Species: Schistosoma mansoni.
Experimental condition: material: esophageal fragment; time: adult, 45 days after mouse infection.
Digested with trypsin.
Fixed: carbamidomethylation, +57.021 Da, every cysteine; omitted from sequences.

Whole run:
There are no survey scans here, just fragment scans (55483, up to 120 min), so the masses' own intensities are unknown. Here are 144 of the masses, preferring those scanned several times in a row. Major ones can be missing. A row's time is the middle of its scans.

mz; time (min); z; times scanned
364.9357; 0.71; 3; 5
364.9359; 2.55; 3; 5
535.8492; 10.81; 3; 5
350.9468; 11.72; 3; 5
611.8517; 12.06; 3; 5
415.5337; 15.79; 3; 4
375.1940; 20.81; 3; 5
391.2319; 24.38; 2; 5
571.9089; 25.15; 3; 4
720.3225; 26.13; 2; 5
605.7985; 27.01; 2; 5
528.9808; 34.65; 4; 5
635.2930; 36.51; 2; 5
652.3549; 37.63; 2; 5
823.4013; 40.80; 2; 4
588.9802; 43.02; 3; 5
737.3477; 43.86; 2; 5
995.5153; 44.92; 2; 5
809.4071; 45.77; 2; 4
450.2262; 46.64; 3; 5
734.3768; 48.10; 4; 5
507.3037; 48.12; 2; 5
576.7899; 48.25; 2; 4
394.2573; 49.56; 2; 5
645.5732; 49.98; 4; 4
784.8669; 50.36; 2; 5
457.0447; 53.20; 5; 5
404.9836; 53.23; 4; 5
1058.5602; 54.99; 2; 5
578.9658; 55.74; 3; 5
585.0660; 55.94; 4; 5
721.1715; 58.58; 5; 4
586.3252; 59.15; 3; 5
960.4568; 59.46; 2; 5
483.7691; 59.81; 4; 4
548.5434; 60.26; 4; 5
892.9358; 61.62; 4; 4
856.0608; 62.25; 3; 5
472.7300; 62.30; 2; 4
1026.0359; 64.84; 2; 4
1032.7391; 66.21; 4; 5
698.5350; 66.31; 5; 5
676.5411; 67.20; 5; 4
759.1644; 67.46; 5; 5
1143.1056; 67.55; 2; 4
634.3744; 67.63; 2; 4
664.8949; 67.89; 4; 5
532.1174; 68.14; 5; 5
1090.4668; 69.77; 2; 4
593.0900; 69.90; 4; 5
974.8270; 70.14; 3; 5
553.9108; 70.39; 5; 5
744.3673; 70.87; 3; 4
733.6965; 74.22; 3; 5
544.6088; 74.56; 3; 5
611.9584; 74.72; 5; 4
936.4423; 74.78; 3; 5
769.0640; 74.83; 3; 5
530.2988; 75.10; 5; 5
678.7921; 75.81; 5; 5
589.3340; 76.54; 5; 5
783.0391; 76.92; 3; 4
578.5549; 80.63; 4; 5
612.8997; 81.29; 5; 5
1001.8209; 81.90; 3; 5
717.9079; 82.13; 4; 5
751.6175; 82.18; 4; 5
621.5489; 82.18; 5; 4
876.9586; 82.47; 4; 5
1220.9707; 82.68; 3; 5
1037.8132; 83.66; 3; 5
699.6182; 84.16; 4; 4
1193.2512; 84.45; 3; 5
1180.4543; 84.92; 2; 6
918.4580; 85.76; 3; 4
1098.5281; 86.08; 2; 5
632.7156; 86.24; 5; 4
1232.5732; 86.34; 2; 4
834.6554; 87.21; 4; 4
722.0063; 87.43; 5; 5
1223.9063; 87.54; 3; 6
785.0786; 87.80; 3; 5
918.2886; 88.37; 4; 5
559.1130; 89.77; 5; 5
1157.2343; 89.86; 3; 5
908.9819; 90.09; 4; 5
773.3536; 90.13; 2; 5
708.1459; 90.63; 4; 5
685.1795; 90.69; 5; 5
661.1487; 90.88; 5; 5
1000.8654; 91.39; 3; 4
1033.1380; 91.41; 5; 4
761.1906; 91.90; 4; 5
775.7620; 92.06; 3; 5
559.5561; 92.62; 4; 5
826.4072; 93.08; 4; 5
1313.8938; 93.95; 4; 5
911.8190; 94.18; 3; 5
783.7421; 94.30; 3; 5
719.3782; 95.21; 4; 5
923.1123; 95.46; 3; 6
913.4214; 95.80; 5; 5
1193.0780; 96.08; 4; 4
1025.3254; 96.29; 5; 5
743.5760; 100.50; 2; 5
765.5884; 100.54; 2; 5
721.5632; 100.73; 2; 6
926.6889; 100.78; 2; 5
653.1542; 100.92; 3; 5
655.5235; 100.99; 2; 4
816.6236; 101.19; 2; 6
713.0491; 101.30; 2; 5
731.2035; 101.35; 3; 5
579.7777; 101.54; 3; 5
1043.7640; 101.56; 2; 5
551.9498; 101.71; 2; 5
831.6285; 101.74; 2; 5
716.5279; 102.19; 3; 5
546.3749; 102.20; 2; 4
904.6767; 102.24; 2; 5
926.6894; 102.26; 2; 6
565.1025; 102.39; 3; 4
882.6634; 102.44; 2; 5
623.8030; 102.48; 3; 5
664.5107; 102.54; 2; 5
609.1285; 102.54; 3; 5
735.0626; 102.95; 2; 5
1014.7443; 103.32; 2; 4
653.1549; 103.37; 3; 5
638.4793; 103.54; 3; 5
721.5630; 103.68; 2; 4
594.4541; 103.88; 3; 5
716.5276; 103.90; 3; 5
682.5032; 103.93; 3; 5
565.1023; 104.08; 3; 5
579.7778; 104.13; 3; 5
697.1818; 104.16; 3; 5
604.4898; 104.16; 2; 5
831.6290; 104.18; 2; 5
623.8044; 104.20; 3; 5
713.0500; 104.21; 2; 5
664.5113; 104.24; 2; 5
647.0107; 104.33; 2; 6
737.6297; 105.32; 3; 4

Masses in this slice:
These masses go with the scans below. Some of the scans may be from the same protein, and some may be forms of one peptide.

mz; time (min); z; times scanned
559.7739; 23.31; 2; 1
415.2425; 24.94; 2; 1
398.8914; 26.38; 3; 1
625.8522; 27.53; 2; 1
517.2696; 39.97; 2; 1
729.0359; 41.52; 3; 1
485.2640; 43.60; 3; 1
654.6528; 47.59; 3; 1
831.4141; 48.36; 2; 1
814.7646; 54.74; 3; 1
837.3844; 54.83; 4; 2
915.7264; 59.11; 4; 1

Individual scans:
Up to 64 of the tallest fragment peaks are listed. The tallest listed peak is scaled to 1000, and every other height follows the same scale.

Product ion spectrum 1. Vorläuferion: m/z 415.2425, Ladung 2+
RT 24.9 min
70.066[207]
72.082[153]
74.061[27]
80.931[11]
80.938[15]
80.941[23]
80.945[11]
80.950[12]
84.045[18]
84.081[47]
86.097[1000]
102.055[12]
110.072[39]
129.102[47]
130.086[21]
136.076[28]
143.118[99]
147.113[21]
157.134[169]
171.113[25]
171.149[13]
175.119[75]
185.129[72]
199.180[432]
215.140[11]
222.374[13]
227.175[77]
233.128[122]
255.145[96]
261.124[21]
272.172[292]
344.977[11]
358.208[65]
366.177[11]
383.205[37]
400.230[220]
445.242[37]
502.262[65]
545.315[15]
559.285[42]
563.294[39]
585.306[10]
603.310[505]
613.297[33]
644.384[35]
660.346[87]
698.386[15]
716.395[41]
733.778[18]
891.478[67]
Fragment matches:
m/z 175.12: y1 +R
m/z 272.17: y2 +P
m/z 502.26: y4 +TE
m/z 603.31: y5 +T
m/z 716.40: y6 +I
m/z 227.18: b2 +LI
m/z 255.15: y2-NH3
m/z 383.21: y3-H2O
m/z 698.39: y6-H2O
m/z 199.18: a2
m/z 215.14: internal IT
m/z 70.07: imm. P
m/z 74.06: imm. T
m/z 84.05: imm. E-H2O
m/z 86.10: imm. L/I
m/z 102.06: imm. E
Likeliest peptide: LITTEPR
P(correct): 0.99
From: Putative talin (G4V654)

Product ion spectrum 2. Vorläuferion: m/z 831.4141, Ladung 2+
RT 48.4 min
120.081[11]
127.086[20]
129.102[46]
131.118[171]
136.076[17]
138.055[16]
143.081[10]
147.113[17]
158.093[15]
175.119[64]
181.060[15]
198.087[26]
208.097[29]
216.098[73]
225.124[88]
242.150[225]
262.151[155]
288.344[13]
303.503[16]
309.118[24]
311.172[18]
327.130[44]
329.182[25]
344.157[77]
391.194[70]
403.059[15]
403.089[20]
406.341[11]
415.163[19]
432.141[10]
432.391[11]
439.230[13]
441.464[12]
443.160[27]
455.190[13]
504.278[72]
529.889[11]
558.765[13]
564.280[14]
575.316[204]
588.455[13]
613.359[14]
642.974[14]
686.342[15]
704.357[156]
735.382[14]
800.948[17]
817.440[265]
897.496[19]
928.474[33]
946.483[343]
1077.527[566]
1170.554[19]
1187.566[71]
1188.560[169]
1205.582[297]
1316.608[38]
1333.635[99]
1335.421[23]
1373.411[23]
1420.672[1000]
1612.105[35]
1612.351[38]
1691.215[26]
Fragment matches:
m/z 175.12: y1 +R
m/z 262.15: y2 +S
m/z 391.19: y3 +E
m/z 504.28: y4 +L
m/z 575.32: y5 +A
m/z 704.36: y6 +E
m/z 817.44: y7 +L
m/z 946.48: y8 +E
m/z 1077.53: y9 +M
m/z 1205.58: y10 +Q
m/z 1333.64: y11 +Q
m/z 1420.67: y12 +S
m/z 242.15: b2 +IQ
m/z 329.18: b3 +S
m/z 158.09: y1-NH3
m/z 686.34: y6-H2O
m/z 928.47: y8-H2O
m/z 1187.57: y10-H2O
m/z 1188.56: y10-NH3
m/z 1316.61: y11-NH3
m/z 225.12: b2-NH3
m/z 311.17: b3-H2O
m/z 439.23: b4-H2O
m/z 198.09: internal QS-H2O
m/z 216.10: internal QS
m/z 344.16: internal QSQ
Likeliest peptide: IQSQQMELEALESR
P(correct): 0.99
From: Putative talin (G4V654)

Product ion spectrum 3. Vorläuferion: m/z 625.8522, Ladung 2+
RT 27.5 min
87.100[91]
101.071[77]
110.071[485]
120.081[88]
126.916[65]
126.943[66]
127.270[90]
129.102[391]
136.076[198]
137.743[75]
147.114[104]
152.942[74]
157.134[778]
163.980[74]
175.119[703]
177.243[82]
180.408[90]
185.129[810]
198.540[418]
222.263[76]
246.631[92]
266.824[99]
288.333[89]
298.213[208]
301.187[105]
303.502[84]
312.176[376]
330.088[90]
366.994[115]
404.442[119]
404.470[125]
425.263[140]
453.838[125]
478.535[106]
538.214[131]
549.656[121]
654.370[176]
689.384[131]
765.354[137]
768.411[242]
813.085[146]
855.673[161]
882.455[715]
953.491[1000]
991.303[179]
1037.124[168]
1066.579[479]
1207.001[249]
Fragment matches:
m/z 175.12: y1 +R
m/z 312.18: y2 +H
m/z 425.26: y3 +I
m/z 654.37: y5 +TQ
m/z 768.41: y6 +N
m/z 882.46: y7 +N
m/z 953.49: y8 +A
m/z 1066.58: y9 +L
m/z 185.13: b2 +AI
m/z 298.21: b3 +L
m/z 157.13: a2
m/z 101.07: imm. Q
m/z 110.07: imm. H
Likeliest peptide: AILANNTQIHR
P(correct): 0.99
From: Putative talin (G4V654)

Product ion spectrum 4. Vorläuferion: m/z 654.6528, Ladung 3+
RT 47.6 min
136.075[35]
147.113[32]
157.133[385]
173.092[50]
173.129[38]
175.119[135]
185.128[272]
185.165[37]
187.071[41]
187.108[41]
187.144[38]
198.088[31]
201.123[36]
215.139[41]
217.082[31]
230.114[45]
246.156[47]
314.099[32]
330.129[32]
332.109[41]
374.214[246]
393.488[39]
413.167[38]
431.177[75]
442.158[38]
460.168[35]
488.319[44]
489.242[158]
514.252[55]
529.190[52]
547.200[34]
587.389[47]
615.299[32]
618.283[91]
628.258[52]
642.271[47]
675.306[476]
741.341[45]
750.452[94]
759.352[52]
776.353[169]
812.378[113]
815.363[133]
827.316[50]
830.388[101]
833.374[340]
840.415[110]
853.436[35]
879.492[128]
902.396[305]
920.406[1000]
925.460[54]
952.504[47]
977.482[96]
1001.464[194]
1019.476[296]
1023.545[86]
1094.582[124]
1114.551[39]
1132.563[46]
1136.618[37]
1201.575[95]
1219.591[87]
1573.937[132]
Fragment matches:
m/z 175.12: y1 +R
m/z 246.16: y2 +A
m/z 374.21: y3 +Q
m/z 489.24: y4 +D
m/z 618.28: y5 +E
m/z 675.31: y6 +G
m/z 776.35: y7 +T
m/z 833.37: y8 +G
m/z 920.41: y9 +S
m/z 1019.48: y10 +V
m/z 1132.56: y11 +L
m/z 1219.59: y12 +S
m/z 185.13: b2 +AL
m/z 514.25: b5 +VDD
m/z 615.30: b6 +T
m/z 830.39: b8 +QS
m/z 815.36: y8-H2O
m/z 902.40: y9-H2O
m/z 1001.46: y10-H2O
m/z 1114.55: y11-H2O
m/z 1201.58: y12-H2O
m/z 812.38: b8-H2O
m/z 925.46: b9-H2O
m/z 157.13: a2
m/z 173.13: internal SL-CO
m/z 187.07: internal GE
m/z 187.11: internal VS
m/z 201.12: internal SL
m/z 217.08: internal DT
m/z 230.11: internal TQ
m/z 314.10: internal DDT-H2O
m/z 330.13: internal VDD
m/z 332.11: internal DDT
m/z 431.18: internal VDDT
m/z 460.17: internal DDTQ
Likeliest peptide: ALVDDTQSLVSGTGEDQAR
P(correct): 0.99
From: Putative talin (G4V654)
Likely interfering peptide: LTSQEYVSIIR/2 at m/z 654.86, with b2 215.14, y4 488.32, y5 587.39, y6 750.45, y7 879.49, y9 1094.58

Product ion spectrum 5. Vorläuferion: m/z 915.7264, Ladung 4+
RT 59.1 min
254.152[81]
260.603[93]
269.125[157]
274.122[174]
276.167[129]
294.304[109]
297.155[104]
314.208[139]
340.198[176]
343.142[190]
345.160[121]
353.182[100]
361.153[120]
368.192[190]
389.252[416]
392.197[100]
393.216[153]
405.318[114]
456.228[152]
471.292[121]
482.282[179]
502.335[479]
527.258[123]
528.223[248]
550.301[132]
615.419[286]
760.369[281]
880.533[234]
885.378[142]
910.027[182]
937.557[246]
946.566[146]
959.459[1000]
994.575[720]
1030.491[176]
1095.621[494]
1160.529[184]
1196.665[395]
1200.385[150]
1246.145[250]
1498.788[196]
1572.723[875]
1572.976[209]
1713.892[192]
Fragment matches:
m/z 276.17: y2 +TR
m/z 389.25: y3 +L
m/z 502.34: y4 +L
m/z 615.42: y5 +L
m/z 880.53: y7 +QH
m/z 937.56: y8 +G
m/z 994.58: y9 +G
m/z 1095.62: y10 +T
m/z 1196.67: y11 +T
m/z 1498.79: y15
m/z 297.16: b4-H2O
m/z 368.19: b5-H2O
m/z 528.22: b6-H2O
m/z 314.21: internal ISL
m/z 343.14: internal CIS-H2O
m/z 345.16: internal ACI
m/z 361.15: internal CIS
Likeliest peptide: GVGTACISLIQATSASRPDIYGSGTTTGGQHLLLTR
P(correct): 0.90
From: Putative talin (G4V654)

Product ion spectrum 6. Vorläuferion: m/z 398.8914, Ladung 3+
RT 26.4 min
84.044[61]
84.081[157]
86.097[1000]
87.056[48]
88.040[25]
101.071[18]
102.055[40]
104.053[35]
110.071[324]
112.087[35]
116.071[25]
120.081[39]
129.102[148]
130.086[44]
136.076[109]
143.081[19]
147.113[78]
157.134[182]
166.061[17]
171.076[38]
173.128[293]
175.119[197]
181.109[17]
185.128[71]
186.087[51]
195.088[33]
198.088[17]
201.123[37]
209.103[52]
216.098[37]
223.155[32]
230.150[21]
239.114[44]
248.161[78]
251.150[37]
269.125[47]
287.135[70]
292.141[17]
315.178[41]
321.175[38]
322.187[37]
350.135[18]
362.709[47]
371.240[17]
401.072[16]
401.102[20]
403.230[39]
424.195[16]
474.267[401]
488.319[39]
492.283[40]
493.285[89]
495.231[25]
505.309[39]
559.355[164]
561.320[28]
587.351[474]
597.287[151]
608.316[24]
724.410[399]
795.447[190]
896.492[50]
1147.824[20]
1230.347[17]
Fragment matches:
m/z 175.12: y1 +R
m/z 403.23: y3 +VE
m/z 474.27: y4 +A
m/z 587.35: y5 +I
m/z 724.41: y6 +H
m/z 362.71: y6 2+
m/z 795.45: y7 +A
m/z 896.49: y8 +T
m/z 185.13: b2 +LA
m/z 608.32: b6
m/z 287.14: y2-NH3
m/z 157.13: a2
m/z 181.11: internal AH-CO
m/z 186.09: internal AN
m/z 198.09: internal NT-H2O
m/z 209.10: internal AH
m/z 216.10: internal NT
m/z 223.16: internal HI-CO
m/z 251.15: internal HI
m/z 322.19: internal AHI
m/z 424.20: internal NTAH
m/z 84.04: imm. E-H2O
m/z 86.10: imm. L/I
m/z 87.06: imm. N
m/z 102.06: imm. E
m/z 110.07: imm. H
m/z 112.09: imm. R-NH3
Likeliest peptide: LANTAHIAVER
P(correct): 0.99
From: Putative talin (G4V654)

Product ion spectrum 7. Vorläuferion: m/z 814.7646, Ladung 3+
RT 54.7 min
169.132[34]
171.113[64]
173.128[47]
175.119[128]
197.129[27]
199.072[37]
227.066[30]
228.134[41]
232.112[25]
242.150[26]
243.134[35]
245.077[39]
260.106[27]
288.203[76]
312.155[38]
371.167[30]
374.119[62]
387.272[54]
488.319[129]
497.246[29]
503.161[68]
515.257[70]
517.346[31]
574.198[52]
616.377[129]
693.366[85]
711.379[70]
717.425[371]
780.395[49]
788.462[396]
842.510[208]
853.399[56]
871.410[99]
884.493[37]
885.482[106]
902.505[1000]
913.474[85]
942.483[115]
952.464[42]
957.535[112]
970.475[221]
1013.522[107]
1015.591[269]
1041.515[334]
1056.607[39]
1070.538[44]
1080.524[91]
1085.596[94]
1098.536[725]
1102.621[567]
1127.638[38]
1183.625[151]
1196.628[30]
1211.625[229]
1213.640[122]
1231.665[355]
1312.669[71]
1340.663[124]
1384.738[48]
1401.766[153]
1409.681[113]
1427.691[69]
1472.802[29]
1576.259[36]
Fragment matches:
m/z 175.12: y1 +R
m/z 288.20: y2 +L
m/z 387.27: y3 +V
m/z 488.32: y4 +T
m/z 616.38: y5 +Q
m/z 717.43: y6 +T
m/z 788.46: y7 +A
m/z 902.51: y8 +N
m/z 1015.59: y9 +L
m/z 1102.62: y10 +S
m/z 1231.67: y11 +E
m/z 1401.77: y13 +GL
m/z 1472.80: y14 +A
m/z 515.26: b4
m/z 711.38: b6 +PV
m/z 871.41: b7 +C
m/z 970.48: b8 +V
m/z 1041.52: b9 +A
m/z 1098.54: b10 +G
m/z 1211.63: b11 +L
m/z 1340.66: b12 +E
m/z 1427.69: b13 +S
m/z 884.49: y8-H2O
m/z 885.48: y8-NH3
m/z 1085.60: y10-NH3
m/z 1384.74: y13-NH3
m/z 497.25: b4-H2O
m/z 693.37: b6-H2O
m/z 853.40: b7-H2O
m/z 952.46: b8-H2O
m/z 1080.52: b10-H2O
m/z 1409.68: b13-H2O
m/z 942.48: a8
m/z 1013.52: a9
m/z 1070.54: a10
m/z 1183.63: a11
m/z 1312.67: a12
m/z 169.13: internal PV-CO
m/z 171.11: internal VA
m/z 197.13: internal PV
m/z 228.13: internal LN
m/z 232.11: internal VC-CO
m/z 242.15: internal AGL
m/z 243.13: internal LE
m/z 260.11: internal VC
Likeliest peptide: ETQRPVCVAGLESLNATQTVLR
P(correct): 0.99
From: Putative talin (G4V654)

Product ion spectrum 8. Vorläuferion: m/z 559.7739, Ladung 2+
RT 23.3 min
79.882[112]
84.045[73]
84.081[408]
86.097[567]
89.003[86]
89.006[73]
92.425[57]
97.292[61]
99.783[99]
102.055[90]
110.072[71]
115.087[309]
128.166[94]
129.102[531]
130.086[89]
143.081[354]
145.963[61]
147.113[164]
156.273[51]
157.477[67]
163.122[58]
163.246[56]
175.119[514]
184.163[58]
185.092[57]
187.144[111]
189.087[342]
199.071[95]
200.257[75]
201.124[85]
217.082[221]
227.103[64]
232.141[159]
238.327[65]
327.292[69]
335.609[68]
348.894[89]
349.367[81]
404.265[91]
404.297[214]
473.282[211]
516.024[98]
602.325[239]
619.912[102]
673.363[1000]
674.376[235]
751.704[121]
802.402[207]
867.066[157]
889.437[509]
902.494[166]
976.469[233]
Fragment matches:
m/z 175.12: y1 +R
m/z 232.14: y2 +G
m/z 473.28: y4 +QL
m/z 602.33: y5 +E
m/z 673.36: y6 +A
m/z 802.40: y7 +E
m/z 889.44: y8 +S
m/z 976.47: y9 +S
m/z 143.08: b2 +AA
m/z 115.09: a2
m/z 189.09: internal SE-CO
m/z 199.07: internal SE-H2O
m/z 217.08: internal SE
m/z 84.05: imm. E-H2O
m/z 86.10: imm. L/I
m/z 102.06: imm. E
Likeliest peptide: AASSEAEQLGR
P(correct): 0.99
From: Putative talin (G4V654)

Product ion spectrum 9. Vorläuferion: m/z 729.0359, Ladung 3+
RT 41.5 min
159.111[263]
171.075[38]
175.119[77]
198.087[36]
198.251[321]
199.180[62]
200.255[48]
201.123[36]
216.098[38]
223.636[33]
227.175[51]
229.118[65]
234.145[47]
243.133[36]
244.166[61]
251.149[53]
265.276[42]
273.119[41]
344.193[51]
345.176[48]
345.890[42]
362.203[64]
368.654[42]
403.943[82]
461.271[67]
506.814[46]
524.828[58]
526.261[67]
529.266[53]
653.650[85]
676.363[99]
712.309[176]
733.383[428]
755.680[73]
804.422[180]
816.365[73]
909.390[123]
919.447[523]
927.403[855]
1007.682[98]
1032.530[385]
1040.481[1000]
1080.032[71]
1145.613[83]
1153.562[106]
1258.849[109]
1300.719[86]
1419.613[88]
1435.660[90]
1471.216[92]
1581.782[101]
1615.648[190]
Fragment matches:
m/z 234.15: y2 +SK
m/z 362.20: y3 +Q
m/z 461.27: y4 +V
m/z 676.36: y6 +SQ
m/z 733.38: y7 +G
m/z 804.42: y8 +A
m/z 919.45: y9 +D
m/z 1032.53: y10 +I
m/z 1145.61: y11 +I
m/z 712.31: b6
m/z 927.40: b8 +SQ
m/z 1040.48: b9 +I
m/z 1153.56: b10 +I
m/z 344.19: y3-H2O
m/z 345.18: y3-NH3
m/z 909.39: b8-H2O
m/z 198.09: internal SQ-H2O
m/z 199.18: internal II-CO
m/z 201.12: internal ID-CO
m/z 216.10: internal SQ
m/z 227.18: internal II
m/z 229.12: internal ID
m/z 273.12: internal GSQ
Likeliest peptide: VVHSCESQIIIDAGSQVQSK
P(correct): 0.99
From: Phospholipase (A0A3Q0KPY0)

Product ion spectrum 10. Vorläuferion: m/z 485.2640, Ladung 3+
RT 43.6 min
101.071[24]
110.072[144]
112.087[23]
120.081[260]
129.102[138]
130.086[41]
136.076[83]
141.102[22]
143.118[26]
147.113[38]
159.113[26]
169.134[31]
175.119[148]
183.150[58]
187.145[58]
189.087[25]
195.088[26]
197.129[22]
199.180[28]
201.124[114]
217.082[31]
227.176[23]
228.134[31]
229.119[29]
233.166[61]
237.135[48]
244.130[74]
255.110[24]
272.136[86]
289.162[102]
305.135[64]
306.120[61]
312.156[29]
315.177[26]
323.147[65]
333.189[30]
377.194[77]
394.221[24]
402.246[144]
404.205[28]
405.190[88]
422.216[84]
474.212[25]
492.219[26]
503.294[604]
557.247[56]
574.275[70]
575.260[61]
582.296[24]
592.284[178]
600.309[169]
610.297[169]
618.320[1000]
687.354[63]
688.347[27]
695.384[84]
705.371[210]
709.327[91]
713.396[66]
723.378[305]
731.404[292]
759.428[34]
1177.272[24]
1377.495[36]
Fragment matches:
m/z 175.12: y1 +R
m/z 289.16: y2 +N
m/z 402.25: y3 +L
m/z 503.29: y4 +T
m/z 618.32: y5 +D
m/z 731.40: y6 +I
m/z 323.15: b3 +QGH
m/z 422.22: b4 +V
m/z 610.30: b6 +ST
m/z 723.38: b7 +L
m/z 272.14: y2-NH3
m/z 600.31: y5-H2O
m/z 713.40: y6-H2O
m/z 305.14: b3-H2O
m/z 306.12: b3-NH3
m/z 404.21: b4-H2O
m/z 405.19: b4-NH3
m/z 492.22: b5-NH3
m/z 592.28: b6-H2O
m/z 705.37: b7-H2O
m/z 101.07: a1
m/z 394.22: a4
m/z 582.30: a6
m/z 695.38: a7
m/z 189.09: internal ST
m/z 195.09: internal GH
m/z 199.18: internal LI-CO
m/z 201.12: internal ID-CO
m/z 217.08: internal DT
m/z 227.18: internal LI
m/z 228.13: internal LN
m/z 229.12: internal ID
m/z 237.14: internal HV
m/z 110.07: imm. H
m/z 112.09: imm. R-NH3
Likeliest peptide: QGHVSTLIDTLNR
P(correct): 0.99
From: Putative talin (G4V654)

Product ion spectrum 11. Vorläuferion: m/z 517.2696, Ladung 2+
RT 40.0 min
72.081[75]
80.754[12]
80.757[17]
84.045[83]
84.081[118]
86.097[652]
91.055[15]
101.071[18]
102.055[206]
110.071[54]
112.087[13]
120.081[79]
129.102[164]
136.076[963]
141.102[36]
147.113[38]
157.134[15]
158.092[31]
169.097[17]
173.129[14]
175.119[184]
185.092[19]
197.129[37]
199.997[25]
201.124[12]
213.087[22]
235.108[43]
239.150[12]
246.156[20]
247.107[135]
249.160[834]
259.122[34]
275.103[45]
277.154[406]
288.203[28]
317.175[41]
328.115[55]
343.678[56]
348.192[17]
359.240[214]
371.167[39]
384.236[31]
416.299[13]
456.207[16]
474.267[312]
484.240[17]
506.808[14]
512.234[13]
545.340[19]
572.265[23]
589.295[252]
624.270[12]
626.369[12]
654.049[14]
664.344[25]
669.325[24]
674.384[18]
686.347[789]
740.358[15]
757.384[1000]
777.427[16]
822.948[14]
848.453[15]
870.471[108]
Fragment matches:
m/z 175.12: y1 +R
m/z 246.16: y2 +A
m/z 359.24: y3 +L
m/z 474.27: y4 +D
m/z 589.30: y5 +D
m/z 686.35: y6 +P
m/z 343.68: y6 2+
m/z 757.38: y7 +A
m/z 870.47: y8 +L
m/z 277.15: b2 +YL
m/z 348.19: b3 +A
m/z 158.09: y1-NH3
m/z 572.27: y5-NH3
m/z 669.33: y6-NH3
m/z 740.36: y7-NH3
m/z 249.16: a2
m/z 141.10: internal AP-CO
m/z 169.10: internal AP
m/z 185.09: internal PD-CO
m/z 213.09: internal PD
m/z 328.12: internal PDD
m/z 512.23: internal PDDLA
m/z 86.10: imm. L/I
m/z 112.09: imm. R-NH3
m/z 136.08: imm. Y
Likeliest peptide: YLAPDDLAR
P(correct): 0.99
From: Putative talin (G4V654)

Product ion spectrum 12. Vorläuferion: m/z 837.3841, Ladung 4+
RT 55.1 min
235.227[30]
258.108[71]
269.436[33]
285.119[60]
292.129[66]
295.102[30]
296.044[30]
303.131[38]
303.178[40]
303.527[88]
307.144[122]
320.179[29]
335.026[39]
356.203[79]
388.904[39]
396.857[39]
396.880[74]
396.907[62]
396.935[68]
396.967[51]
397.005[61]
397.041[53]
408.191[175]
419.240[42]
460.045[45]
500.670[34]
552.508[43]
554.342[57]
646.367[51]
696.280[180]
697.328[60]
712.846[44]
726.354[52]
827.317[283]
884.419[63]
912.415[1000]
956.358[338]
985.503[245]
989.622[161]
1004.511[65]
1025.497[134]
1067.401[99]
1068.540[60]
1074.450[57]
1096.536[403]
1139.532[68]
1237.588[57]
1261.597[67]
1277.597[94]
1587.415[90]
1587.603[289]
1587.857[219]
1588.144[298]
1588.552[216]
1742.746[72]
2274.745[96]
Fragment matches:
m/z 307.14: y2 +CK
m/z 408.19: y3 +T
m/z 696.28: y5 +CQ
m/z 827.32: y6 +M
m/z 956.36: y7 +E
m/z 356.20: b3 +ARQ
m/z 726.35: b7
m/z 912.42: b9 +GE
m/z 1025.50: b10 +I
m/z 1096.54: b11 +A
m/z 884.42: b24 3+
m/z 1067.40: y8-NH3
m/z 1068.54: a11
m/z 258.11: internal QE
m/z 292.13: internal YQ
m/z 419.24: internal PLAH
m/z 646.37: internal PLAHNL
Likeliest peptide: ARQPASDGEIAPLAHNLTQEYQEMCQTCK
P(correct): 0.90
From: Putative talin (G4V654)

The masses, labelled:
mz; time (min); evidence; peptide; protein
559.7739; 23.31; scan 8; AASSEAEQLGR; Putative talin (G4V654)
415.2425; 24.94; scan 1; LITTEPR; Putative talin (G4V654)
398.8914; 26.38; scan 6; LANTAHIAVER; Putative talin (G4V654)
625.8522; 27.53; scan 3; AILANNTQIHR; Putative talin (G4V654)
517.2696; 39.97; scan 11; YLAPDDLAR; Putative talin (G4V654)
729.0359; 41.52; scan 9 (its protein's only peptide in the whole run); VVHSCESQIIIDAGSQVQSK; Phospholipase (A0A3Q0KPY0) (rests on one peptide)
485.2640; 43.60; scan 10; QGHVSTLIDTLNR; Putative talin (G4V654)
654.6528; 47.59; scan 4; ALVDDTQSLVSGTGEDQAR; Putative talin (G4V654)
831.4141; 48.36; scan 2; IQSQQMELEALESR; Putative talin (G4V654)
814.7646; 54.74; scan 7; ETQRPVCVAGLESLNATQTVLR; Putative talin (G4V654)
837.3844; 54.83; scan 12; ARQPASDGEIAPLAHNLTQEYQEMCQTCK; Putative talin (G4V654)
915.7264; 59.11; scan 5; GVGTACISLIQATSASRPDIYGSGTTTGGQHLLLTR; Putative talin (G4V654)

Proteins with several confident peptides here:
- Scans 1, 2, 3, 4, 5, 6, 7, 8, 10, 11 and 12: 11 peptides of Putative talin (G4V654). These scans cover residues 1791-1797, 1814-1835, 1942-1952, 2043-2055, 2097-2125, 2146-2181, 2312-2341, 2483-2491, 2504-2514 and 2897-2910 of its 2917 residues.